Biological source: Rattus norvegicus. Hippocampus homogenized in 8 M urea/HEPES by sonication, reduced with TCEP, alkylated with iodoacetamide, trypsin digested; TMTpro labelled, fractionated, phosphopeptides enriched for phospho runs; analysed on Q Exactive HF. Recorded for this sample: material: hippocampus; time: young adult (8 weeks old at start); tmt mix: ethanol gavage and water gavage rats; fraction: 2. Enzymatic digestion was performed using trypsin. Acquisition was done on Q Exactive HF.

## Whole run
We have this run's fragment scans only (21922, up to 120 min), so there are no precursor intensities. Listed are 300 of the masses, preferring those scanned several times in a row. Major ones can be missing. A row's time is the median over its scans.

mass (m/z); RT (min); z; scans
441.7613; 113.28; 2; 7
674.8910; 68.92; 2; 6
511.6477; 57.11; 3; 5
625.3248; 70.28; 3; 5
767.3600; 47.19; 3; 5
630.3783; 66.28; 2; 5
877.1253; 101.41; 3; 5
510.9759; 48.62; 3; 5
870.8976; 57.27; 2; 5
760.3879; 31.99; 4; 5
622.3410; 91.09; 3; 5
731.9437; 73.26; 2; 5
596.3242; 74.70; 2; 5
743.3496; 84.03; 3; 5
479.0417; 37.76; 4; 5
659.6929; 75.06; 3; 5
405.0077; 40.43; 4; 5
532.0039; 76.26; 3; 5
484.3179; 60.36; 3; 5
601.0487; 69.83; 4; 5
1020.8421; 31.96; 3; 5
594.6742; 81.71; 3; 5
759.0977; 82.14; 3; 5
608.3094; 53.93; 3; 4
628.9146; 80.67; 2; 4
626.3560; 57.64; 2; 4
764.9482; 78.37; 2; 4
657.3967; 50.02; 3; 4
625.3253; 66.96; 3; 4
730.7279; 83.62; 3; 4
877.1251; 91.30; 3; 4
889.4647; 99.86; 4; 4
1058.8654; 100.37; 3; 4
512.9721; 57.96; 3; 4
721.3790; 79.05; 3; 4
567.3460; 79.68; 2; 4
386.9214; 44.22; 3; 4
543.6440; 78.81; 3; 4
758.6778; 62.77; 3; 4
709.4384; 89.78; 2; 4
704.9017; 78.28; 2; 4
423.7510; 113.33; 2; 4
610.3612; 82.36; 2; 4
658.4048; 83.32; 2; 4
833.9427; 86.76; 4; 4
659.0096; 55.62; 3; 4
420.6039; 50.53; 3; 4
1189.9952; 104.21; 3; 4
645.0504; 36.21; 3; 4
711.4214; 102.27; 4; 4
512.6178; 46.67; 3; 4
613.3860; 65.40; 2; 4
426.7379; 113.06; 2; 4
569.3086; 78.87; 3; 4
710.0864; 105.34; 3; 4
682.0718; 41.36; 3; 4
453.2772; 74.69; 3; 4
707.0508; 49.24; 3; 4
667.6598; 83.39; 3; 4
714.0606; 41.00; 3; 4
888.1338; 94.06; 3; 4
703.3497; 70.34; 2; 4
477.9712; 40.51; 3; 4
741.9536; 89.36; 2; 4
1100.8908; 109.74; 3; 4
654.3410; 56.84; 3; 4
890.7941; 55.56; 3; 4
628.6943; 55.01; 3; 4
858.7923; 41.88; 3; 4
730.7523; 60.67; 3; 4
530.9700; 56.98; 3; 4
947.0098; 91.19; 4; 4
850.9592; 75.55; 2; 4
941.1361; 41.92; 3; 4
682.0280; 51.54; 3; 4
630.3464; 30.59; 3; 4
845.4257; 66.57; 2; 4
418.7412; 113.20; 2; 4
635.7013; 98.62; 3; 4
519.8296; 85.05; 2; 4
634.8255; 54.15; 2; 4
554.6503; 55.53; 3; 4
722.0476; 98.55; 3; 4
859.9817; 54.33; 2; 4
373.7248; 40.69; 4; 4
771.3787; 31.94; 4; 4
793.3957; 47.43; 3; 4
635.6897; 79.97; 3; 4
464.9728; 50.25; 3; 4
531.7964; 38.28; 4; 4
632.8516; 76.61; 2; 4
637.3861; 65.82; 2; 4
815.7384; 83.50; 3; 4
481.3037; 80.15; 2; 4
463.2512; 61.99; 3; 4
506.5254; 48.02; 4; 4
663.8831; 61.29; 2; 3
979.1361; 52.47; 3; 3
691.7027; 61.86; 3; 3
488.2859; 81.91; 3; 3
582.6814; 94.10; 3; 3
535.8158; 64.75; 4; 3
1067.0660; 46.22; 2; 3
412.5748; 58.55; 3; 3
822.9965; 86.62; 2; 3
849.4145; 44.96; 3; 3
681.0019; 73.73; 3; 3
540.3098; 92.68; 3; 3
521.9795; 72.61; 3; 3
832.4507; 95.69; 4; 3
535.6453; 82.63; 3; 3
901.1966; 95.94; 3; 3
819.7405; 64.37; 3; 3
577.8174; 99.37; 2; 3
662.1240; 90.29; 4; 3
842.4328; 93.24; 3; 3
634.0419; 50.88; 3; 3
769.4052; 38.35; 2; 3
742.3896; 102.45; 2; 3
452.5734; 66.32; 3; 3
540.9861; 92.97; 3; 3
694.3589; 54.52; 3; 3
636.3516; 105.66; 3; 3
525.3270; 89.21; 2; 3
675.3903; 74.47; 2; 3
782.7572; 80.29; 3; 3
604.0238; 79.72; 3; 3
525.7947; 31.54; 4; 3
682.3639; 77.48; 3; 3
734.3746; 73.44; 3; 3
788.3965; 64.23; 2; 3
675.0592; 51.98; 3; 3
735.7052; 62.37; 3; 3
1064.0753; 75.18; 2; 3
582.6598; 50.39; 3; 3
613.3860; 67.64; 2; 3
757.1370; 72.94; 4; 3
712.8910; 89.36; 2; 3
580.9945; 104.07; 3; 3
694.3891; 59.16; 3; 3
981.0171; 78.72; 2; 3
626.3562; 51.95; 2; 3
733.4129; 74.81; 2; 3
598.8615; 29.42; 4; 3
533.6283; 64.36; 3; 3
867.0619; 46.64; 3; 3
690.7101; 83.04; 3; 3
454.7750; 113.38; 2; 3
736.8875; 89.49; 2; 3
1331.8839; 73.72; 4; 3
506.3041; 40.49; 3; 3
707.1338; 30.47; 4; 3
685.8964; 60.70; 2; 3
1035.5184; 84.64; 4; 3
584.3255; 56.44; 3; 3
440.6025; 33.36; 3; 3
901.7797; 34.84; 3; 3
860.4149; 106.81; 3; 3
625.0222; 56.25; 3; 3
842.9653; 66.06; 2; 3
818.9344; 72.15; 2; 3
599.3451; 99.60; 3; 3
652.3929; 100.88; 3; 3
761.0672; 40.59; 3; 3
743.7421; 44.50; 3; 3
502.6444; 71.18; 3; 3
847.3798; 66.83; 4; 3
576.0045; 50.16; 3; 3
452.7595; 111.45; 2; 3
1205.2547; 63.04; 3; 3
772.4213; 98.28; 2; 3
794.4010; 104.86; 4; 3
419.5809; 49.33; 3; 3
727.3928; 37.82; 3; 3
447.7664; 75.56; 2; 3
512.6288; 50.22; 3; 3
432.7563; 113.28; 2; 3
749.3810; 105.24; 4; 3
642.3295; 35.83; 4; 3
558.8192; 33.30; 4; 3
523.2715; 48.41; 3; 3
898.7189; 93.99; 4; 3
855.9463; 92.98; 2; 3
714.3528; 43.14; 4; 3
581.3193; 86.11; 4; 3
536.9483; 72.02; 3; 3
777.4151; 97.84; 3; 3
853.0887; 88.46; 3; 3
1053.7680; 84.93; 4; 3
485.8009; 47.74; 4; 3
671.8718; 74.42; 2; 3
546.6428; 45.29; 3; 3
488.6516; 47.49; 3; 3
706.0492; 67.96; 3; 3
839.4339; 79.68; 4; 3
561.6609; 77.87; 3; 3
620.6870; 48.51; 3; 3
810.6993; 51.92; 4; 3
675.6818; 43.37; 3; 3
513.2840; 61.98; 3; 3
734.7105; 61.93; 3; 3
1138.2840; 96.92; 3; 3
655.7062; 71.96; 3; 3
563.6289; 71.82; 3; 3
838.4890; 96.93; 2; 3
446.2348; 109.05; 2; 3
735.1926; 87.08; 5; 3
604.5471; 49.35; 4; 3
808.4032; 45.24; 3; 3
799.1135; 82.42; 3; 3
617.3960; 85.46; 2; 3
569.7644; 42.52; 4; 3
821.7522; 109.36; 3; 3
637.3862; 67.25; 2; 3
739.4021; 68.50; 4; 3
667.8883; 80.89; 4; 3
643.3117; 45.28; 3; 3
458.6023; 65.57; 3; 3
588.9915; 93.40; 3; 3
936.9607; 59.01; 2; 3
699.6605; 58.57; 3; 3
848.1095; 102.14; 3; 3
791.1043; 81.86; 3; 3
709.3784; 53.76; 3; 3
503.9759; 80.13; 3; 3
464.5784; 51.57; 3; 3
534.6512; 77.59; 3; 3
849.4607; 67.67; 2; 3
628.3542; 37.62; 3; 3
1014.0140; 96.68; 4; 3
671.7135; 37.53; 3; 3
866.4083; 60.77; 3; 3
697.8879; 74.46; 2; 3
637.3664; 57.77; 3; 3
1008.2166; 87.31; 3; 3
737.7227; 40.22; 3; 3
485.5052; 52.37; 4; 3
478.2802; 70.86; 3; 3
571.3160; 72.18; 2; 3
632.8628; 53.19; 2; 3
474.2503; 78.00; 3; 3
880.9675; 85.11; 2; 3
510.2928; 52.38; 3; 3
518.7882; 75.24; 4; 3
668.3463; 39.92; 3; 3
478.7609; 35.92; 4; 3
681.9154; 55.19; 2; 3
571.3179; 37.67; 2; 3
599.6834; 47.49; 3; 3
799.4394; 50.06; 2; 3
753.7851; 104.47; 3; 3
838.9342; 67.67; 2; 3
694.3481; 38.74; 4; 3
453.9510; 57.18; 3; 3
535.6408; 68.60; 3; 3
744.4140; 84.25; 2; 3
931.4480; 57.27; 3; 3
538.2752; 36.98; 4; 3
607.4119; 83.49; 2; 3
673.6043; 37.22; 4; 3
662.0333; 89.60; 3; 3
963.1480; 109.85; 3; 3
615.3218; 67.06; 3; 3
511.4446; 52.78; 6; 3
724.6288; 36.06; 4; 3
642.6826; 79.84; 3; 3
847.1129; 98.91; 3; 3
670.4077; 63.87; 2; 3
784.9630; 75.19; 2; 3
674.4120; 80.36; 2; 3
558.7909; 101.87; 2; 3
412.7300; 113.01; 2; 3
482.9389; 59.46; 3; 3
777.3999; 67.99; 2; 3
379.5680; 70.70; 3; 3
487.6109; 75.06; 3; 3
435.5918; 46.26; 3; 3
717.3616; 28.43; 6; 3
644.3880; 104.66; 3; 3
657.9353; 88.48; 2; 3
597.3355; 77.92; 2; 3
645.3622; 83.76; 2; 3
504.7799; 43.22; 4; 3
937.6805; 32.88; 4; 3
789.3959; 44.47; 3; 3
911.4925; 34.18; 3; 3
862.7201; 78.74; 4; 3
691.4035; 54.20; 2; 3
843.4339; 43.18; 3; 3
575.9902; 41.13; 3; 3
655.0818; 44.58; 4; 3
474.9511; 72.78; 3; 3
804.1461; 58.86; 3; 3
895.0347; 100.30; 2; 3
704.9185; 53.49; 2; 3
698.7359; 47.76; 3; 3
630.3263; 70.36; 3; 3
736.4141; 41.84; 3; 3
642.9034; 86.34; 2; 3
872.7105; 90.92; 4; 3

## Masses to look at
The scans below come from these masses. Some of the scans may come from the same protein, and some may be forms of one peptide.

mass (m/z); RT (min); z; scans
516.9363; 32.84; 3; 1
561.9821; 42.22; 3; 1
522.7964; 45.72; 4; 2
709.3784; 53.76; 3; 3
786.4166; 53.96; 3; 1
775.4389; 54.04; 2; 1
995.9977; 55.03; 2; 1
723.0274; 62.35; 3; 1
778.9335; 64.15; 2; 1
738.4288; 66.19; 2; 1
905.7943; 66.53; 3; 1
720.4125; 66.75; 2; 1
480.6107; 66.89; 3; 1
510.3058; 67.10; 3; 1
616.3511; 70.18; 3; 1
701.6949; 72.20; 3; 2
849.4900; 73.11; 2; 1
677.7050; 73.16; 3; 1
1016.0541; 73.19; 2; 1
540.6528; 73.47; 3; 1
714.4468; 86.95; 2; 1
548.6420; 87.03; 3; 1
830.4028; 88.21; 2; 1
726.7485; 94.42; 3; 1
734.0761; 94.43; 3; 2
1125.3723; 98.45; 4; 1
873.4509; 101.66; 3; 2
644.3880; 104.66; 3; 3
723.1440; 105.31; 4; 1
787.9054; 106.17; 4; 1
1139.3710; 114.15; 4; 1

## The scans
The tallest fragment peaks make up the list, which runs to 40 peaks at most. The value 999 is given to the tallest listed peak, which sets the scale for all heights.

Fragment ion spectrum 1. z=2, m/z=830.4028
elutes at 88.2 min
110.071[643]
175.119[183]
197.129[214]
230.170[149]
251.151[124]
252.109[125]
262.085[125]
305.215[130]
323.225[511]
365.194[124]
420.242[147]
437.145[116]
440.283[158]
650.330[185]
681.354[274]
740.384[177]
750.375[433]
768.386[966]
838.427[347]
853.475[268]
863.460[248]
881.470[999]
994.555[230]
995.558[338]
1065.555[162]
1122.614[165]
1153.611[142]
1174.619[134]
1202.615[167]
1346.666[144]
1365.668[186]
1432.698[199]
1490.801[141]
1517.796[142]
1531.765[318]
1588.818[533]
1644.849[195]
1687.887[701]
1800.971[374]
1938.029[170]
Matched peaks: 437.145: y4; 420.242: b1; 681.354: b3; 768.386: b4; 881.470: b5; 994.555: b6; 1122.614: b7; 750.375: b4-H2O; 863.460: b5-H2O; 853.475: a5; 305.215: tag ion
Top candidate: (+304.21)-DFNSIIQTC(+57.02)SGN
Chance of being right: 99%

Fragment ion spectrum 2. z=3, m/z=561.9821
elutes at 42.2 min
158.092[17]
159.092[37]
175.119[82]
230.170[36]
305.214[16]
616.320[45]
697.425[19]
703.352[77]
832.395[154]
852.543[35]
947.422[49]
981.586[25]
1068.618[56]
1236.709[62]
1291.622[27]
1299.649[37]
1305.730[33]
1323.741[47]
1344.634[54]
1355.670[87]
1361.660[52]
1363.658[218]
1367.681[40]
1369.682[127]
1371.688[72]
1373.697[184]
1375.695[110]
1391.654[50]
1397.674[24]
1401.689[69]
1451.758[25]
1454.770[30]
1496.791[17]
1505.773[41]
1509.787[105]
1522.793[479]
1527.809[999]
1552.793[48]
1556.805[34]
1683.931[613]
Matched peaks: 175.119: y1; 616.320: y5; 703.352: y6; 832.395: y7; 947.422: y8; 852.543: b2; 981.586: b3; 1068.618: b4; 1236.709: b6; 1323.741: b7; 158.092: y1-NH3; 1305.730: b7-H2O; 1683.931: precursor; 159.092: imm. W; 305.214: tag ion
Top candidate: (+304.21)-K(+304.21)DESPASWR
Chance of being right: 99%

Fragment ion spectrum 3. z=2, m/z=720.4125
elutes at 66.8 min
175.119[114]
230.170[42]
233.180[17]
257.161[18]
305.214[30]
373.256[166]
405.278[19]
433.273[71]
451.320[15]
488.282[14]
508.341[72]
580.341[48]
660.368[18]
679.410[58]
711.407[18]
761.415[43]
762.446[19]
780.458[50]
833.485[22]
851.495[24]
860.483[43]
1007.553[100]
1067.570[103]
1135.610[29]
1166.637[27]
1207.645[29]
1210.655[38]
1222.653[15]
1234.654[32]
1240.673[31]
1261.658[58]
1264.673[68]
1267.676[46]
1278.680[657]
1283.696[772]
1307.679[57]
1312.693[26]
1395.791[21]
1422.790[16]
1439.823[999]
Matched peaks: 175.119: y1; 373.256: y3; 488.282: y4; 660.368: y6; 761.415: y7; 860.483: y8; 1007.553: y9; 433.273: b1; 580.341: b2; 679.410: b3; 780.458: b4; 851.495: b5; 1067.570: b7; 1166.637: b8; 257.161: y2-NH3; 762.446: b4-H2O; 833.485: b5-H2O; 405.278: a1; 711.407: precursor-H2O²⁺; 1439.823: precursor; 305.214: tag ion
Top candidate: (+304.21)-QFVTATDVVR
Chance of being right: 99%

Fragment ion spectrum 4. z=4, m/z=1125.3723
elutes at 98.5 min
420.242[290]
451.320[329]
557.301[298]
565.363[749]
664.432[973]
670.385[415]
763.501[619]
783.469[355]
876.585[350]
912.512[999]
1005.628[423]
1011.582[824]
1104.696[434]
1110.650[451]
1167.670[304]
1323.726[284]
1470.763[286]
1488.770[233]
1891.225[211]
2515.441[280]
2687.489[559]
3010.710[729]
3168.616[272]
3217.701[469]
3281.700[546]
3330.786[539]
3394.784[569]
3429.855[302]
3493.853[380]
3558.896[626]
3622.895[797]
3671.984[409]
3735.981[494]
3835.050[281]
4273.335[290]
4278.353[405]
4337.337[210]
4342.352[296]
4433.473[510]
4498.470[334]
Matched peaks: 451.320: y1; 565.363: y2; 664.432: y3; 763.501: y4; 876.585: y5; 1005.628: y6; 1104.696: y7; 1891.225: y11; 2515.441: y16; 2687.489: y18; 3010.710: y21; 420.242: b1; 557.301: b2; 670.385: b3; 783.469: b4; 912.512: b5; 1011.582: b6; 1110.650: b7; 1167.670: b8; 1488.770: b11; 3168.616: b23; 3281.700: b24; 3394.784: b25; 3493.853: b26; 3622.895: b27; 3735.981: b28; 3835.050: b29; 1323.726: b10-H2O; 1470.763: b11-H2O; 3217.701: b24-CH4SO; 3330.786: b25-CH4SO; 3429.855: b26-CH4SO; 3558.896: b27-CH4SO; 3671.984: b28-CH4SO; 4498.470: precursor
Top candidate: (+304.21)-DHIIEVVGSSM(+15.99)PLIGDHQDEDK(+304.21)QLIVELVVNK(+304.21)
Chance of being right: 99%

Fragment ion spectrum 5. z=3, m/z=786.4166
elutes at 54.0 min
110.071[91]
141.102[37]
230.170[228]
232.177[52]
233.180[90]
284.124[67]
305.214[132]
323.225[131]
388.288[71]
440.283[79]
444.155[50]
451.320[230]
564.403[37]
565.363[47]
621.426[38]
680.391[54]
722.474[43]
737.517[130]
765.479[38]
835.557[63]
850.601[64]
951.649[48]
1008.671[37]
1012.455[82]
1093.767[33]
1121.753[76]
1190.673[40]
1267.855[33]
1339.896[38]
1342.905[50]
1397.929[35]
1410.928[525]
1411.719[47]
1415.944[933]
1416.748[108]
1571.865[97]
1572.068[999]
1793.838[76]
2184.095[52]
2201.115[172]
Matched peaks: no ion series assigned
Top candidate: unassigned

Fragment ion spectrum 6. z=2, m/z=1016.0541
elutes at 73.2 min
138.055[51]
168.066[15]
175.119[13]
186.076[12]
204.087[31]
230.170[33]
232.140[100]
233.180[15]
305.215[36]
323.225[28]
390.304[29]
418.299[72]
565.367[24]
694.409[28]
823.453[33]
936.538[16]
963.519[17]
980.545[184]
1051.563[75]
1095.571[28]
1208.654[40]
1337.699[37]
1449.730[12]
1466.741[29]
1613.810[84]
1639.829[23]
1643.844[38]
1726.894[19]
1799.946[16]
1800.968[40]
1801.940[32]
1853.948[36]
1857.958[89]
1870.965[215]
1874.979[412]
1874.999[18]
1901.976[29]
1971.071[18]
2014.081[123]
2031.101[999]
Matched peaks: 175.119: y1; 232.140: y2; 980.545: y6; 1095.571: y7; 1208.654: y8; 1337.699: y9; 1466.741: y10; 1613.810: y11; 418.299: b1; 565.367: b2; 694.409: b3; 823.453: b4; 936.538: b5; 1051.563: b6; 963.519: y6-NH3; 390.304: a1; 2031.101: precursor; 305.215: tag ion
Top candidate: (+304.21)-LFEELDSNK(+304.21)DGR
Chance of being right: 99%

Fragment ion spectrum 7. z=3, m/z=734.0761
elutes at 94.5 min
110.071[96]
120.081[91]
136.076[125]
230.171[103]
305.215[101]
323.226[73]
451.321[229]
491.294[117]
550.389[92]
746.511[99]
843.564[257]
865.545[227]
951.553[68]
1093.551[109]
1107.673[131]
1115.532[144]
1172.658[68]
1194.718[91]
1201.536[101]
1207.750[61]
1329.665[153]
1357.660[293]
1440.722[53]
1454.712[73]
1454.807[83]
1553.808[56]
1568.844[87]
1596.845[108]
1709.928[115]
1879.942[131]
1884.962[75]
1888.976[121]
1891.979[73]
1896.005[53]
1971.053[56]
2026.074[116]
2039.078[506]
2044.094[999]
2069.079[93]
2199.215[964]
Matched peaks: 451.321: y1; 550.389: y2; 746.511: y4; 843.564: y5; 1107.673: y7; 1596.845: y12; 1709.928: y13; 491.294: b1; 1093.551: b7; 1357.660: b9; 1454.712: b10; 1329.665: a9; 305.215: tag ion
Top candidate: (+304.21)-WIGSETDLEPPVVK(+304.21) and a sodium ion in place of a proton (+21.982 Da), position not fixed by the fragments
Chance of being right: 90%

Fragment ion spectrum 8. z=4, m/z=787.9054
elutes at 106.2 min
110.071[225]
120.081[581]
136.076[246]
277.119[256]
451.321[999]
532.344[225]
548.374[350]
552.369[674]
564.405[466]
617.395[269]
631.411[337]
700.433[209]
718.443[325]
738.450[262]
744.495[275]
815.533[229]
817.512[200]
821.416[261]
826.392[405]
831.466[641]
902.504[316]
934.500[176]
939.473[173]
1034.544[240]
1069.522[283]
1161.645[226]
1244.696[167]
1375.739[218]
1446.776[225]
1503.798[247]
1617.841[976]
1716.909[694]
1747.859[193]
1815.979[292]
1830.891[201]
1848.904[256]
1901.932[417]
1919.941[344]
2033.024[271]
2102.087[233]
Matched peaks: 451.321: y1; 552.369: y2; 738.450: y3; 617.395: b3; 718.443: b4; 817.512: b5; 1161.645: b8; 700.433: b4-H2O; 120.081: imm. F
Top candidate: (+304.21)-QLATVSEQPFGNGFEEMIQWTK(+304.21)
Chance of being right: 90%

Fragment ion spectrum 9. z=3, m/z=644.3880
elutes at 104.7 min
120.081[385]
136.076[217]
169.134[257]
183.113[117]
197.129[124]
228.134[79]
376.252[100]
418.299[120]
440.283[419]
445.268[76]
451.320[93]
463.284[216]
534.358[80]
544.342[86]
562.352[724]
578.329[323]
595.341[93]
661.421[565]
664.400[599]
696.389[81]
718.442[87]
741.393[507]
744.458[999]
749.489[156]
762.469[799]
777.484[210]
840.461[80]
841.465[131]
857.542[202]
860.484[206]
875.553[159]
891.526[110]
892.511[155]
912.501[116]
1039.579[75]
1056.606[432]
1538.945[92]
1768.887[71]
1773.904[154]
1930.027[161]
Matched peaks: no ion series assigned
Top candidate: unidentified

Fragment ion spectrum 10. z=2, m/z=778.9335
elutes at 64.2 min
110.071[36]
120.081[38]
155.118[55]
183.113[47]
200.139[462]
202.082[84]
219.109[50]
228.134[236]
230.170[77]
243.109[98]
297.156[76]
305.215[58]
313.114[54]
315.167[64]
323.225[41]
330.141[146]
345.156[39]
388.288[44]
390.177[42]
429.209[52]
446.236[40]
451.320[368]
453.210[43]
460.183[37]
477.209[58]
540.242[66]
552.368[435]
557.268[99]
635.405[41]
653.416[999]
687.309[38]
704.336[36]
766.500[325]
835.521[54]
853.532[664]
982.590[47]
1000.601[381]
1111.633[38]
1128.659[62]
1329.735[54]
Matched peaks: 451.320: y1; 552.368: y2; 653.416: y3; 766.500: y4; 853.532: y5; 1000.601: y6; 1128.659: y7; 1329.735: y9; 228.134: b2; 315.167: b3; 429.209: b4; 557.268: b5; 704.336: b6; 635.405: y3-H2O; 835.521: y5-H2O; 982.590: y6-H2O; 1111.633: y7-NH3; 297.156: b3-H2O; 540.242: b5-NH3; 687.309: b6-NH3; 200.139: a2; 202.082: int(SN); 243.109: int(NQ); 330.141: int(SNQ); 390.177: int(NQF); 477.209: int(SNQF); 120.081: imm. F; 305.215: tag ion
Top candidate: NISNQFSITTK(+304.21)
Chance of being right: 99%

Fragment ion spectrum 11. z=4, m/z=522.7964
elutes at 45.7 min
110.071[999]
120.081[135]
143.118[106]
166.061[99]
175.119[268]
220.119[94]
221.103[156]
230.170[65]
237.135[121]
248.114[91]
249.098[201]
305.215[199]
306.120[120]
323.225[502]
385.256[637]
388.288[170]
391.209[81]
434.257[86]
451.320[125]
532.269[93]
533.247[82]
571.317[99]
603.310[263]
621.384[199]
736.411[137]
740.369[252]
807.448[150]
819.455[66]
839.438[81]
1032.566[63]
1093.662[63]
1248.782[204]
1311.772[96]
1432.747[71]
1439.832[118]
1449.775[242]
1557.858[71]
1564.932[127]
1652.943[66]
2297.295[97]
Matched peaks: 175.119: y1; 385.256: y3; 621.384: y5; 736.411: y6; 807.448: y7; 819.455: y15-H2O²⁺; 1449.775: b11-H2O; 110.071: imm. H; 305.215: tag ion
Top candidate: (+304.21)-QHGINVQSIADVHPIR
Chance of being right: 90%

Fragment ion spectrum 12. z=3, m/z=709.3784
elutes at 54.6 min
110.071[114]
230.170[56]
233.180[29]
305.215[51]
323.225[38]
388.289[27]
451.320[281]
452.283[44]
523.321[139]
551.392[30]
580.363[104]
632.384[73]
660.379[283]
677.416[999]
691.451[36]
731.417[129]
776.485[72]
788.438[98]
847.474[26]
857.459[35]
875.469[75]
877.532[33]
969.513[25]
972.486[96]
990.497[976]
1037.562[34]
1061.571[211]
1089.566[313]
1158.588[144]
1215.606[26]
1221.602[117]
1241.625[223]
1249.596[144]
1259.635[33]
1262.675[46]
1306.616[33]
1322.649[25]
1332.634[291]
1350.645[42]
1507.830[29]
Matched peaks: 451.320: y1; 580.363: y2; 677.416: y3; 776.485: y4; 877.532: y5; 1037.562: y6; 452.283: b1; 523.321: b2; 660.379: b3; 731.417: b4; 788.438: b5; 875.469: b6; 990.497: b7; 1089.566: b8; 1249.596: b9; 1350.645: b10; 857.459: b6-H2O; 972.486: b7-H2O; 1332.634: b10-H2O; 632.384: a3; 847.474: a6; 1061.571: a8; 1221.602: a9; 1322.649: a10; 110.071: imm. H; 305.215: tag ion
Top candidate: (+304.21)-FAHAGSDVC(+57.02)TVPEK(+304.21)
Chance of being right: 99%

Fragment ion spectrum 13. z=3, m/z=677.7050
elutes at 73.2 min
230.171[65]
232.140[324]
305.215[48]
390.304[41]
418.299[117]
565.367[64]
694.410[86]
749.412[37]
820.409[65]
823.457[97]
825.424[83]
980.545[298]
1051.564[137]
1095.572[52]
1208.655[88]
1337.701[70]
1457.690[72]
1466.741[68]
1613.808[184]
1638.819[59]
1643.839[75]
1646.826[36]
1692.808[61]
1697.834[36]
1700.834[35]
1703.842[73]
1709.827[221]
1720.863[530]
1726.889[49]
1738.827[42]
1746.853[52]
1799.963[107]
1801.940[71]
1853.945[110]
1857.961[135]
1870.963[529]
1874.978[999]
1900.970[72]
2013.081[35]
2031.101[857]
The same neutral mass as scan 6, at another charge and at about the same time. Recurring here: that scan's b6, y2, y6, y7, y8, y9, y10 and y11.
Matched peaks: 232.140: y2; 980.545: y6; 1095.572: y7; 1208.655: y8; 1337.701: y9; 1466.741: y10; 1613.808: y11; 418.299: b1; 565.367: b2; 694.410: b3; 823.457: b4; 1051.564: b6; 1799.963: b10; 390.304: a1; 2031.101: precursor; 749.412: int(DSNK(+304.21)); 305.215: tag ion
Top candidate: (+304.21)-LFEELDSNK(+304.21)DGR
Chance of being right: 99%

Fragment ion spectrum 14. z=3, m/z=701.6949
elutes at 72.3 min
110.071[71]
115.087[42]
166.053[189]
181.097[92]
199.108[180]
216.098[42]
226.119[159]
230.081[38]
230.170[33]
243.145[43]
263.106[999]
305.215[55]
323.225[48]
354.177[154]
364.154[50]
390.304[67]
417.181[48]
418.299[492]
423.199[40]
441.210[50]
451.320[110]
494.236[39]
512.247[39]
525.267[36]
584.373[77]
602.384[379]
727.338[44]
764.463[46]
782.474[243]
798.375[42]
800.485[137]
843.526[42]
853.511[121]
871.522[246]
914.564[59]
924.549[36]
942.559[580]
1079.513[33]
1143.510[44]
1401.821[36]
Matched peaks: 166.053: y1; 263.106: y2; 364.154: y3; 418.299: b1; 602.384: b3; 800.485: b5; 871.522: b6; 942.559: b7; 199.108: y2-CH4SO; 417.181: y4-H2O; 1143.510: y11-H2O; 584.373: b3-H2O; 782.474: b5-H2O; 853.511: b6-H2O; 924.549: b7-H2O; 390.304: a1; 843.526: a6; 914.564: a7; 216.098: int(QS); 226.119: int(PQ); 354.177: int(PQQ); 441.210: int(PQQS); 512.247: int(PQQSA); 525.267: int(PSPTAA); 305.215: tag ion
Top candidate: (+304.21)-LPSPTAAPQQSASQATPM(+15.99)
Chance of being right: 90%

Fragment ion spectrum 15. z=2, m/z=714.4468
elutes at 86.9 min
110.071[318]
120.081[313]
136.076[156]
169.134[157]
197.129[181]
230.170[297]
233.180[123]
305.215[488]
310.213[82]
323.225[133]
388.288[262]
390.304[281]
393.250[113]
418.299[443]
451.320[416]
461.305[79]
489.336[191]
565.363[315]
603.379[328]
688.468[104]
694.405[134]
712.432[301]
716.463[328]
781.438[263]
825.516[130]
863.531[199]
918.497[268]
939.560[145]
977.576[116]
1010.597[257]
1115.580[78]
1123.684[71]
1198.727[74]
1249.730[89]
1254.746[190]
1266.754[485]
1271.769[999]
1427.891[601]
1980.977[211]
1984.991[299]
Matched peaks: 451.320: y1; 565.363: y2; 712.432: y3; 825.516: y4; 939.560: y5; 1010.597: y6; 418.299: b1; 489.336: b2; 603.379: b3; 716.463: b4; 863.531: b5; 977.576: b6; 390.304: a1; 688.468: a4; 1427.891: precursor; 120.081: imm. F; 305.215: tag ion
Top candidate: (+304.21)-IANLFNK(+304.21)
Chance of being right: 99%

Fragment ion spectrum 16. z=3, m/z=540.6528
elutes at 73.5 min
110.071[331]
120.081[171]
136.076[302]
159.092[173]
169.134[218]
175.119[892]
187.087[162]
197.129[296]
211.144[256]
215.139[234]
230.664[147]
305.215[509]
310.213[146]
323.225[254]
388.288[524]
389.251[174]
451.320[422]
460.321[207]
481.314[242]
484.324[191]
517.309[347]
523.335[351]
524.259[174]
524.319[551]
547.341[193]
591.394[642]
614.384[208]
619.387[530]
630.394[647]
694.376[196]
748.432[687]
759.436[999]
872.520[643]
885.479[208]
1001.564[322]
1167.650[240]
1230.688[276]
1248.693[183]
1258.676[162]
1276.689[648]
Matched peaks: 175.119: y1; 389.251: y3; 517.309: y4; 630.394: y5; 759.436: y6; 872.520: y7; 1001.564: y8; 619.387: b2; 748.432: b3; 591.394: a2; 197.129: int(TL-H2O); 215.139: int(TL); 159.092: imm. W; 305.215: tag ion
Top candidate: K(+304.21)WEIELQTLR
Chance of being right: 98%

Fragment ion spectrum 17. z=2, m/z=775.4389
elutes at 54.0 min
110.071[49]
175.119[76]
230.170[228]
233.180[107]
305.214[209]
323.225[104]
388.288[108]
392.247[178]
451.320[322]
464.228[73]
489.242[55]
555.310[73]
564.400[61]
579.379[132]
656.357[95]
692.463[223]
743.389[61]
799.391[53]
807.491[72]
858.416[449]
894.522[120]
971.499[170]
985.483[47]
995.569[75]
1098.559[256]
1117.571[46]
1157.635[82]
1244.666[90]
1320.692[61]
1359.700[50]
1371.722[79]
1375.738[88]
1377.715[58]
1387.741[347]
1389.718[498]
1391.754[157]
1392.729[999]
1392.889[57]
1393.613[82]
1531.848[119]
Matched peaks: 451.320: y1; 579.379: y2; 692.463: y3; 807.491: y4; 894.522: y5; 995.569: y6; 392.247: b1; 555.310: b2; 656.357: b3; 743.389: b4; 858.416: b5; 971.499: b6; 305.214: tag ion
Top candidate: (+304.21)-SYTSDLQK(+304.21)
Chance of being right: 99%

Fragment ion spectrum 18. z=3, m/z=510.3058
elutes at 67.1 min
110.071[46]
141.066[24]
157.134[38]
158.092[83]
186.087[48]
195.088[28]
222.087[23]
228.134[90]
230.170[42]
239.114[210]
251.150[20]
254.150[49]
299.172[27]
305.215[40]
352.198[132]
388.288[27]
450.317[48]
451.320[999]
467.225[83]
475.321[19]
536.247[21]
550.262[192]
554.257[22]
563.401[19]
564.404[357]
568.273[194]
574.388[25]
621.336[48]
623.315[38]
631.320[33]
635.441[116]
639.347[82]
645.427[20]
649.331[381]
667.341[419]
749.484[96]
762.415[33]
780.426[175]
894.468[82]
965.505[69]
Matched peaks: 451.320: y1; 564.404: y2; 635.441: y3; 749.484: y4; 239.114: b2; 352.198: b3; 467.225: b4; 568.273: b5; 667.341: b6; 780.426: b7; 894.468: b8; 965.505: b9; 550.262: b5-H2O; 649.331: b6-H2O; 762.415: b7-H2O; 639.347: a6; 158.092: int(NA-CO); 186.087: int(NA); 228.134: int(IN); 251.150: int(HI); 299.172: int(INA); 110.071: imm. H; 305.215: tag ion
Top candidate: THIDTVINALK(+304.21)
Chance of being right: 99%

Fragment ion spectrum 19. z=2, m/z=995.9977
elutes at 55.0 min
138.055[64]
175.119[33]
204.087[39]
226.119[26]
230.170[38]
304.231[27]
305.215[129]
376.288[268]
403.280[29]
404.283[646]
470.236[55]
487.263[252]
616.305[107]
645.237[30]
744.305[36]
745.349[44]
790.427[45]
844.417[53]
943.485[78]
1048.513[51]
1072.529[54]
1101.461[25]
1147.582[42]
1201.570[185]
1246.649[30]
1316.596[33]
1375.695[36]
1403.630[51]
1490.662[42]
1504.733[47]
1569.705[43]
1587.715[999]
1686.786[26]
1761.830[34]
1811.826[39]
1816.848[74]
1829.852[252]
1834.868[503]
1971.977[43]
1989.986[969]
Matched peaks: 175.119: y1; 487.263: y4; 616.305: y5; 745.349: y6; 844.417: y7; 943.485: y8; 1072.529: y9; 1201.570: y10; 1316.596: y11; 1403.630: y12; 1490.662: y13; 1587.715: y14; 404.283: b1; 790.427: b5; 1048.513: b7; 1147.582: b8; 1246.649: b9; 1375.695: b10; 1504.733: b11; 470.236: y4-NH3; 1569.705: y14-H2O; 376.288: a1; 226.119: int(PQ); 645.237: int(PSSDEE); 305.215: tag ion
Top candidate: (+304.21)-VPSSDEEVVEEPQSR
Chance of being right: 99%

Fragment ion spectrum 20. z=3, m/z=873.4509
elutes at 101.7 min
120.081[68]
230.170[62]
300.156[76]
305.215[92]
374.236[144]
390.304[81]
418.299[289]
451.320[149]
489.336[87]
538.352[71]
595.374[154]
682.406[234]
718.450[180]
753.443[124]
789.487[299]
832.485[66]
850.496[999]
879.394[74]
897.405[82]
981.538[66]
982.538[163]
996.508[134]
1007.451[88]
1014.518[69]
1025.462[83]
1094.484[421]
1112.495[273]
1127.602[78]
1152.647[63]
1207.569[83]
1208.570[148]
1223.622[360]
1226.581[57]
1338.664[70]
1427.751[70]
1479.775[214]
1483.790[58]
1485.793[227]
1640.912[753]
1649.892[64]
Matched peaks: 451.320: y1; 538.352: y2; 595.374: y3; 682.406: y4; 753.443: y5; 850.496: y6; 981.538: y7; 897.405: b6; 1025.462: b7; 1112.495: b8; 1338.664: b10; 832.485: y6-H2O; 879.394: b6-H2O; 1007.451: b7-H2O; 1014.518: b8-H3PO4; 1094.484: b8-H2O; 1127.602: b9-H3PO4; 1207.569: b9-H2O; 300.156: int(LEG); 305.215: tag ion
Top candidate: (+304.21)-S(+79.97)PPSGSQSLLEGIMPASGSK(+304.21)
Chance of being right: 80%
Competing matches: (+304.21)-SPPS(+79.97)GSQSLLEGIMPASGSK(+304.21), probability 15%

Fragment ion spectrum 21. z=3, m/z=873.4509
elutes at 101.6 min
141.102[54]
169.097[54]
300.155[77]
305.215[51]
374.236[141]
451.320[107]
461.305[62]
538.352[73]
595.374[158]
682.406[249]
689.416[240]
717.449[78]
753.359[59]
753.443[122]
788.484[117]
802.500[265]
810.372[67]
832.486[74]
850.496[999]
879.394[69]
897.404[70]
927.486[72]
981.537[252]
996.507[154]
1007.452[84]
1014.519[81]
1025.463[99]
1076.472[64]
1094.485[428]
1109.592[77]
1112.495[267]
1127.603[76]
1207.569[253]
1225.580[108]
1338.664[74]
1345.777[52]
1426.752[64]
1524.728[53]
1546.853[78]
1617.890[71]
Matched peaks: 451.320: y1; 538.352: y2; 595.374: y3; 682.406: y4; 753.443: y5; 850.496: y6; 981.537: y7; 810.372: b5; 897.404: b6; 1025.463: b7; 1112.495: b8; 1225.580: b9; 1338.664: b10; 1524.728: b12; 832.486: y6-H2O; 879.394: b6-H2O; 927.486: b7-H3PO4; 1007.452: b7-H2O; 1014.519: b8-H3PO4; 1094.485: b8-H2O; 1127.603: b9-H3PO4; 1207.569: b9-H2O; 1426.752: b12-H3PO4; 141.102: int(PA-CO); 169.097: int(PA); 300.155: int(LEG); 305.215: tag ion
Top candidate: (+304.21)-S(+79.97)PPSGSQSLLEGIMPASGSK(+304.21)
Chance of being right: 90%
Competing matches: (+304.21)-SPPS(+79.97)GSQSLLEGIMPASGSK(+304.21), probability 5%

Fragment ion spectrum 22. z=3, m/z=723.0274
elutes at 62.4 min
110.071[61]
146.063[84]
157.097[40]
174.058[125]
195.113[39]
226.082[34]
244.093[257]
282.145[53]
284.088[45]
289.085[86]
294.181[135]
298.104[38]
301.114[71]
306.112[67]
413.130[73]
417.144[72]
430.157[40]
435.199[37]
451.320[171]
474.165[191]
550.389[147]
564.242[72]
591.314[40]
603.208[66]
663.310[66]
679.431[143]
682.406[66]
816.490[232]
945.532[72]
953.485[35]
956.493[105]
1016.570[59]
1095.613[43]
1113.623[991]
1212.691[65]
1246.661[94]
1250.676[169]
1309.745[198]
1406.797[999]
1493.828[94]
Matched peaks: 451.320: y1; 550.389: y2; 679.431: y3; 816.490: y4; 945.532: y5; 1016.570: y6; 1113.623: y7; 1212.691: y8; 1309.745: y9; 1406.797: y10; 1493.828: y11; 174.058: b1; 289.085: b2; 417.144: b3; 474.165: b4; 603.208: b5; 1095.613: y7-H2O; 146.063: a1; 195.113: int(PP); 244.093: int(DQ); 282.145: int(SPP); 294.181: int(PPV); 301.114: int(DQG); 430.157: int(DQGE); 435.199: int(PAEH); 564.242: int(PAEHE); 591.314: int(PPVPAE); 663.310: int(PAEHEV); 110.071: imm. H
Top candidate: (+42.01)-MDQGEASPPVPAEHEVK(+304.21)
Chance of being right: 99%

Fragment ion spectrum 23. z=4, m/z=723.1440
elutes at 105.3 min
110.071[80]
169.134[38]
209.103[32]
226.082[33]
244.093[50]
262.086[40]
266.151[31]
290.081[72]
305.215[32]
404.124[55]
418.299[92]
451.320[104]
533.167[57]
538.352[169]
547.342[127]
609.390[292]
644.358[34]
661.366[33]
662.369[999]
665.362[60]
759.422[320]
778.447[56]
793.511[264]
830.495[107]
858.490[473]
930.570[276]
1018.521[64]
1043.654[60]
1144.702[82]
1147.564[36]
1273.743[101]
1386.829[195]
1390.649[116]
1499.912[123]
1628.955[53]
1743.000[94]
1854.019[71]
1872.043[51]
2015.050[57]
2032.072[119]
Matched peaks: 451.320: y1; 538.352: y2; 609.390: y3; 793.511: y5; 930.570: y6; 1043.654: y7; 1144.702: y8; 1273.743: y9; 1386.829: y10; 1499.912: y11; 1628.955: y12; 1743.000: y13; 1872.043: y14; 2032.072: y15; 418.299: b1; 547.342: b2; 662.369: b3; 759.422: b4; 858.490: b5; 1018.521: b6; 1147.564: b7; 1390.649: b9; 1854.019: y14-H2O; 2015.050: y15-NH3; 644.358: b3-H2O; 830.495: a5; 209.103: int(HA); 226.082: int(EN-H2O); 244.093: int(EN); 262.086: int(C(+57.02)E-CO); 290.081: int(C(+57.02)E); 404.124: int(C(+57.02)EN); 533.167: int(C(+57.02)ENE); 110.071: imm. H; 305.215: tag ion
Top candidate: (+304.21)-LEDPVC(+57.02)ENEILETLHAIASK(+304.21)
Chance of being right: 99%

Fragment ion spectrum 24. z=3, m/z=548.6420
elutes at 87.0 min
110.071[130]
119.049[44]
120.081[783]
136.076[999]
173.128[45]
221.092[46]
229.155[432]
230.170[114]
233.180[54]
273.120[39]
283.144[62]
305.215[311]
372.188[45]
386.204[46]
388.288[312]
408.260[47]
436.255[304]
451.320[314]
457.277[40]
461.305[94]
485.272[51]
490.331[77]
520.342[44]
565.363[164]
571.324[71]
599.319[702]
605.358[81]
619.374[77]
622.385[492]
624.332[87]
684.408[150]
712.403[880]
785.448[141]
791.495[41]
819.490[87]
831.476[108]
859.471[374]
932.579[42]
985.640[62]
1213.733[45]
Matched peaks: 451.320: y1; 565.363: y2; 622.385: y3; 785.448: y4; 436.255: b1; 599.319: b2; 712.403: b3; 859.471: b4; 605.358: y3-NH3; 408.260: a1; 571.324: a2; 684.408: a3; 831.476: a4; 221.092: int(YG); 120.081: imm. F; 136.076: imm. Y; 305.215: tag ion
Top candidate: (+304.21)-MYLFYGNK(+304.21)
Chance of being right: 99%

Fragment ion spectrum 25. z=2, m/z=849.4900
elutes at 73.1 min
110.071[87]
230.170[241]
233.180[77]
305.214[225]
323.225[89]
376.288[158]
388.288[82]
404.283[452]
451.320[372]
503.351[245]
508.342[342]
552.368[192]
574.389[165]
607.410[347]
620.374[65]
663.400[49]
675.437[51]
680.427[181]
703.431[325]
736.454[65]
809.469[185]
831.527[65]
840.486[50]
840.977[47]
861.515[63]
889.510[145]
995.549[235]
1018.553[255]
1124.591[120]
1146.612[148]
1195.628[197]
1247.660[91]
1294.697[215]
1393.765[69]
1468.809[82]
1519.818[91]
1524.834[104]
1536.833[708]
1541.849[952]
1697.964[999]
Matched peaks: 451.320: y1; 552.368: y2; 680.427: y3; 809.469: y4; 995.549: y5; 1124.591: y6; 1195.628: y7; 1294.697: y8; 404.283: b1; 503.351: b2; 574.389: b3; 703.431: b4; 889.510: b5; 1018.553: b6; 1146.612: b7; 1247.660: b8; 663.400: y3-NH3; 376.288: a1; 675.437: a4; 861.515: a5; 840.486: precursor-H2O²⁺; 840.977: precursor-NH3²⁺; 1697.964: precursor; 305.214: tag ion
Top candidate: (+304.21)-VVAEWEQTK(+304.21)
Chance of being right: 99%

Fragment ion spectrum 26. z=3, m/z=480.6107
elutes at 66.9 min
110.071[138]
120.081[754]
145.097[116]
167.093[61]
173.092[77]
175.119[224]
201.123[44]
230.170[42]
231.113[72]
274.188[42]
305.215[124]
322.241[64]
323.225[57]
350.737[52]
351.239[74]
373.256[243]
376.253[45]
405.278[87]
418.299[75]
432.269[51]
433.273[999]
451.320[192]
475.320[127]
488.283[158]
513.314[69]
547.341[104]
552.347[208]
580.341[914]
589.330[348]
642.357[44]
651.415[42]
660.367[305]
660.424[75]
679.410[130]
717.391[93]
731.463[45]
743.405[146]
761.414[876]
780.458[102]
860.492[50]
The same neutral mass as scan 3, at another charge and at about the same time. The peaks in common include scan 3's b2, b3, b4, y1, y3, y4, y6 and y7.
Matched peaks: 175.119: y1; 274.188: y2; 373.256: y3; 488.283: y4; 589.330: y5; 660.367: y6; 761.414: y7; 433.273: b1; 580.341: b2; 679.410: b3; 780.458: b4; 642.357: y6-H2O; 743.405: y7-H2O; 405.278: a1; 552.347: a2; 651.415: a3; 145.097: int(TA-CO); 173.092: int(TA); 201.123: int(VT); 120.081: imm. F; 305.215: tag ion
Top candidate: (+304.21)-QFVTATDVVR
Chance of being right: 99%

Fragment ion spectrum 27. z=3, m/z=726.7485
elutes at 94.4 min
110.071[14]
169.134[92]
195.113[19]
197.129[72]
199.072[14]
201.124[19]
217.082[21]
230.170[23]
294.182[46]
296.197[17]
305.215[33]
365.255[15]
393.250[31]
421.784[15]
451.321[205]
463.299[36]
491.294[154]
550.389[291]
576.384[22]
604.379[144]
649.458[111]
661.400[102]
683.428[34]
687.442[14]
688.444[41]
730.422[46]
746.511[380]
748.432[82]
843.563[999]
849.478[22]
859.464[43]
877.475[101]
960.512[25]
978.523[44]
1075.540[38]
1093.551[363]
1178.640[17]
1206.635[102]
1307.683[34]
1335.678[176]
Against scan 7, this peptide measures about 21.98 Da lighter. Recurring here: that scan's b1, b7, y1, y2, y4 and y5. Shifted by that mass: that scan's b9 to 1335.678.
Matched peaks: 451.321: y1; 550.389: y2; 649.458: y3; 746.511: y4; 843.563: y5; 491.294: b1; 604.379: b2; 661.400: b3; 748.432: b4; 877.475: b5; 978.523: b6; 1093.551: b7; 1206.635: b8; 1335.678: b9; 730.422: b4-H2O; 859.464: b5-H2O; 960.512: b6-H2O; 1075.540: b7-H2O; 463.299: a1; 576.384: a2; 849.478: a5; 1178.640: a8; 1307.683: a9; 169.134: int(PV-CO); 195.113: int(PP); 197.129: int(PV); 199.072: int(SE-H2O); 217.082: int(SE); 294.182: int(PPV); 296.197: int(PVV); 393.250: int(PPVV); 305.215: tag ion
Top candidate: (+304.21)-WIGSETDLEPPVVK(+304.21)
Chance of being right: 99%

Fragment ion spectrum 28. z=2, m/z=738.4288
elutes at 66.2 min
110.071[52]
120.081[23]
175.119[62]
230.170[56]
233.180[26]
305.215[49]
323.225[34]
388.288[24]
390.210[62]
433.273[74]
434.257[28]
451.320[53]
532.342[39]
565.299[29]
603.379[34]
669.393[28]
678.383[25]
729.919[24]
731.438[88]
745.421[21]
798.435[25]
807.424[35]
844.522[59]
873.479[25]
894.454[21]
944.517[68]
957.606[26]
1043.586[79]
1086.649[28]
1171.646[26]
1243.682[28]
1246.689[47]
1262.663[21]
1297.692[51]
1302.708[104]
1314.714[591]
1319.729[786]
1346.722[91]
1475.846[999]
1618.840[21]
Matched peaks: 175.119: y1; 390.210: y3; 745.421: y6; 873.479: y7; 944.517: y8; 1043.586: y9; 433.273: b1; 532.342: b2; 603.379: b3; 731.438: b4; 844.522: b5; 957.606: b6; 1086.649: b7; 729.919: precursor-NH3²⁺; 1475.846: precursor; 305.215: tag ion
Top candidate: (+304.21)-QVAQILESQR
Chance of being right: 99%
Likely also present: (+304.21)-EMIESMK(+304.21), 2+, precursor 738.41. Ions: 451.320: y1; 565.299: b2; 669.393: y3; 678.383: b3; 798.435: y4; 807.424: b4; 894.454: b5

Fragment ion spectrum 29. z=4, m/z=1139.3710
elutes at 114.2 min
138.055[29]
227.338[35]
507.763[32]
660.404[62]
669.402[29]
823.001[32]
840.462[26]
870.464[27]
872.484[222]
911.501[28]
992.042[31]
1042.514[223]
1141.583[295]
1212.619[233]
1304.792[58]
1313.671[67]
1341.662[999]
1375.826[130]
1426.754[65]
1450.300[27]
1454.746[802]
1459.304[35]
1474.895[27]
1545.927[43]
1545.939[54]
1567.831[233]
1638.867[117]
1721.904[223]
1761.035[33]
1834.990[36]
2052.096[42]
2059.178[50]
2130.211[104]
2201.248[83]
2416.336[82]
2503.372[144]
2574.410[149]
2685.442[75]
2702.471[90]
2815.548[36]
Matched peaks: 660.404: y6; 872.484: y8; 1304.792: y9; 1375.826: y10; 1474.895: y11; 1545.927: y12; 823.001: y13²⁺; 2059.178: y17; 2130.211: y18; 2201.248: y19; 2416.336: y21; 2503.372: y22; 2574.410: y23; 2702.471: y24; 2815.548: y25; 669.402: b3; 1042.514: b6; 1141.583: b7; 1212.619: b8; 1341.662: b9; 1454.746: b10; 1567.831: b11; 1638.867: b12; 870.464: b13²⁺; 2052.096: b16; 2685.442: y24-NH3; 1450.300: y26-NH3²⁺; 1721.904: b13-H2O; 1834.990: b14-H2O; 1313.671: a9; 1426.754: a10
Top candidate: (+304.21)-QVHDEEVAELLATLQASSQAAAEVDVAVAK(+304.21)PDLTSALR
Chance of being right: 98%

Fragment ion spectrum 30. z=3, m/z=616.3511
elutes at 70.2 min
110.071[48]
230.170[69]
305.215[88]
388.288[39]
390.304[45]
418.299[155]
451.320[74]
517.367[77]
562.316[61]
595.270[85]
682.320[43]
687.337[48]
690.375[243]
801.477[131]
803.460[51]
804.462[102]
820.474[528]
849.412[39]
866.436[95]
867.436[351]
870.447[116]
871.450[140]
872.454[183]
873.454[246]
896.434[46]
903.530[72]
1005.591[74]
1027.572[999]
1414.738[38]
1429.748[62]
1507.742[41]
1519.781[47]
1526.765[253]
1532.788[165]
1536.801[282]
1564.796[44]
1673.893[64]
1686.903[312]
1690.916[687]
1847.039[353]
Matched peaks: 451.320: y1; 1027.572: y6; 1429.748: y10; 418.299: b1; 517.367: b2; 820.474: b5; 390.304: a1; 1847.039: precursor; 305.215: tag ion
Top candidate: (+304.21)-LVTSDPEINTK(+304.21) + a sodium ion in place of a proton (+21.982 Da) (site open)
Chance of being right: 35%

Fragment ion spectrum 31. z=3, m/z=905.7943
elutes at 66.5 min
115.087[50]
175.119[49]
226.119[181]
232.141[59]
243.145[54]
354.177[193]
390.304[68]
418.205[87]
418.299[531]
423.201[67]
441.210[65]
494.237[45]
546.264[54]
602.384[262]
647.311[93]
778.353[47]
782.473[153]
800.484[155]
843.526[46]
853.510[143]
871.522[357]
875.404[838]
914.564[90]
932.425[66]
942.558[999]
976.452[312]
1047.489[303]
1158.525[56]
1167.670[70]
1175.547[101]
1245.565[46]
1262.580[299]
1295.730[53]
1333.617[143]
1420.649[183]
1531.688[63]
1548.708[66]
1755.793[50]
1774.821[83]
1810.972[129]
Against scan 14, this peptide measures about 612.30 Da heavier. Shared peaks include scan 14's b1, b3, b5, b6 and b7. Shifted by that mass: scan 14's y1 to 778.353 (y7 here), y2 to 875.404 (y8 here), y3 to 976.452 (y9 here).
Matched peaks: 175.119: y1; 232.141: y2; 418.205: y4; 546.264: y5; 647.311: y6; 778.353: y7; 875.404: y8; 976.452: y9; 1047.489: y10; 1175.547: y11; 1262.580: y12; 1333.617: y13; 1420.649: y14; 1548.708: y15; 418.299: b1; 602.384: b3; 800.484: b5; 871.522: b6; 942.558: b7; 1167.670: b9; 1295.730: b10; 1158.525: y11-NH3; 1531.688: y15-NH3; 1755.793: y17-H2O; 782.473: b5-H2O; 853.510: b6-H2O; 390.304: a1; 843.526: a6; 914.564: a7; 226.119: int(PQ); 354.177: int(PQQ); 441.210: int(PQQS)
Top candidate: (+304.21)-LPSPTAAPQQSASQATPMTQGQ(+0.98)GR
Chance of being right: 95%

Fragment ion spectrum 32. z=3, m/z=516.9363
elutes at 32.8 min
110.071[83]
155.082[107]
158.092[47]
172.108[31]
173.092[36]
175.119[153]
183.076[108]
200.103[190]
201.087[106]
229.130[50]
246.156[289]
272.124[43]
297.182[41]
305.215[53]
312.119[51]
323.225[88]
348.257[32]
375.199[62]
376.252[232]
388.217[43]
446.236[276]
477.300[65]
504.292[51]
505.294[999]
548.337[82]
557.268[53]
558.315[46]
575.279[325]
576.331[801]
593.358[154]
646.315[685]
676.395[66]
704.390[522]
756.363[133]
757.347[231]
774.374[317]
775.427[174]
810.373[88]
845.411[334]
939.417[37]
Matched peaks: 175.119: y1; 246.156: y2; 375.199: y3; 446.236: y4; 575.279: y5; 646.315: y6; 774.374: y7; 845.411: y8; 376.252: b1; 505.294: b2; 576.331: b3; 704.390: b4; 775.427: b5; 158.092: y1-NH3; 229.130: y2-NH3; 557.268: y5-H2O; 756.363: y7-H2O; 757.347: y7-NH3; 558.315: b3-H2O; 348.257: a1; 477.300: a2; 548.337: a3; 676.395: a4; 172.108: int(AQ-CO); 173.092: int(EA-CO); 183.076: int(EA-H2O); 200.103: int(AQ); 201.087: int(EA); 272.124: int(AEA); 305.215: tag ion
Top candidate: (+304.21)-AEAQAQAEAEAR
Chance of being right: 99%

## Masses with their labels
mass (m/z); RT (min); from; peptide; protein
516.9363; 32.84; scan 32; (+304.21)-AEAQAQAEAEAR; Lmo7
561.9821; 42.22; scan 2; (+304.21)-K(+304.21)DESPASWR; Ppp1r12a
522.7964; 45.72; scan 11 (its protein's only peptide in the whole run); (+304.21)-QHGINVQSIADVHPIR; Phka2 (rests on one peptide)
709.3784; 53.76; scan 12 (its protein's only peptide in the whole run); (+304.21)-FAHAGSDVC(+57.02)TVPEK(+304.21); Brcc3 (rests on one peptide)
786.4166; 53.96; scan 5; unassigned; -
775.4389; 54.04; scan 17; (+304.21)-SYTSDLQK(+304.21); Lmo7
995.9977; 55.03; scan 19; (+304.21)-VPSSDEEVVEEPQSR; Tnks1bp1
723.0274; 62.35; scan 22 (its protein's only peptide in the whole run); (+42.01)-MDQGEASPPVPAEHEVK(+304.21); Arhgef10 (rests on one peptide)
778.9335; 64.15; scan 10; NISNQFSITTK(+304.21); Scrn3
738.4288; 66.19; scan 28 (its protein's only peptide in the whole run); (+304.21)-QVAQILESQR; Arhgef25 (rests on one peptide)
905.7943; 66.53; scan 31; (+304.21)-LPSPTAAPQQSASQATPMTQGQ(+0.98)GR; Syn1
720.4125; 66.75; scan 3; (+304.21)-QFVTATDVVR; Lcp1
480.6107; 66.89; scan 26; (+304.21)-QFVTATDVVR; Lcp1
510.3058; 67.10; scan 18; THIDTVINALK(+304.21); Ap2a1
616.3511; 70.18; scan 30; (+304.21)-LVTSDPEINTK(+304.21) + a sodium ion in place of a proton (+21.982 Da) (site open) (only a guess); Nudc, if the peptide is right
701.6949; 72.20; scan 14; (+304.21)-LPSPTAAPQQSASQATPM(+15.99); Syn1
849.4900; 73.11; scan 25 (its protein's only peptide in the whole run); (+304.21)-VVAEWEQTK(+304.21); Tmem130 (rests on one peptide)
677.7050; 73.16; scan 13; (+304.21)-LFEELDSNK(+304.21)DGR; Slc25a23
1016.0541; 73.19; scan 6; (+304.21)-LFEELDSNK(+304.21)DGR; Slc25a23
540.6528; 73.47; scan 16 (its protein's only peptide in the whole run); K(+304.21)WEIELQTLR; Homer2 (rests on one peptide)
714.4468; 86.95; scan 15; (+304.21)-IANLFNK(+304.21); Lcp1
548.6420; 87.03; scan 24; (+304.21)-MYLFYGNK(+304.21); Ap2a1
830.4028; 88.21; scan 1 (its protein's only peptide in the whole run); (+304.21)-DFNSIIQTC(+57.02)SGN; Stx12 (rests on one peptide)
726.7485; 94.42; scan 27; (+304.21)-WIGSETDLEPPVVK(+304.21); Ppp1r12a
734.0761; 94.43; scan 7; (+304.21)-WIGSETDLEPPVVK(+304.21) and a sodium ion in place of a proton (+21.982 Da), position not fixed by the fragments; Ppp1r12a
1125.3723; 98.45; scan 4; (+304.21)-DHIIEVVGSSM(+15.99)PLIGDHQDEDK(+304.21)QLIVELVVNK(+304.21); Syn1
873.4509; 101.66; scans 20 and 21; (+304.21)-S(+79.97)PPSGSQSLLEGIMPASGSK(+304.21) (site uncertain); Tnks1bp1
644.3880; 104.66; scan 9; unassigned; -
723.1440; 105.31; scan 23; (+304.21)-LEDPVC(+57.02)ENEILETLHAIASK(+304.21); Gldc
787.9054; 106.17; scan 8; (+304.21)-QLATVSEQPFGNGFEEMIQWTK(+304.21); -
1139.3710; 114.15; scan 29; (+304.21)-QVHDEEVAELLATLQASSQAAAEVDVAVAK(+304.21)PDLTSALR; Ina

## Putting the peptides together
- Scans 2, 7 and 27: 2 peptides of Protein phosphatase 1 regulatory subunit 12A (Ppp1r12a, Q10728). These scans cover residues 17-30 and 429-437 of its 1032 residues.
- Scans 3, 15 and 26: 2 peptides of Lymphocyte cytosolic protein 1 (Lcp1, A0A8I6G984). These scans cover residues 440-449 and 459-465 of its 719 residues.
- Scans 4, 14 and 31: 3 peptides of Synapsin-1 (Syn1, P09951). These scans cover residues 382-413 and 506-529 of its 704 residues.
- Scans 17 and 32: 2 peptides of LIM domain 7 (Lmo7, A0ABK0LP56). These scans cover residues 699-706 and 1413-1424 of its 1729 residues.
- Scans 18 and 24: 2 peptides of AP-2 complex subunit alpha (Ap2a1, A6JAU3). These scans cover residues 368-378 and 776-783 of its 977 residues.
- Scans 19, 20 and 21: 2 peptides of Tankyrase 1 binding protein 1 (Tnks1bp1, D3ZF26). These scans cover residues 1422-1441 and 1594-1608 of its 1705 residues.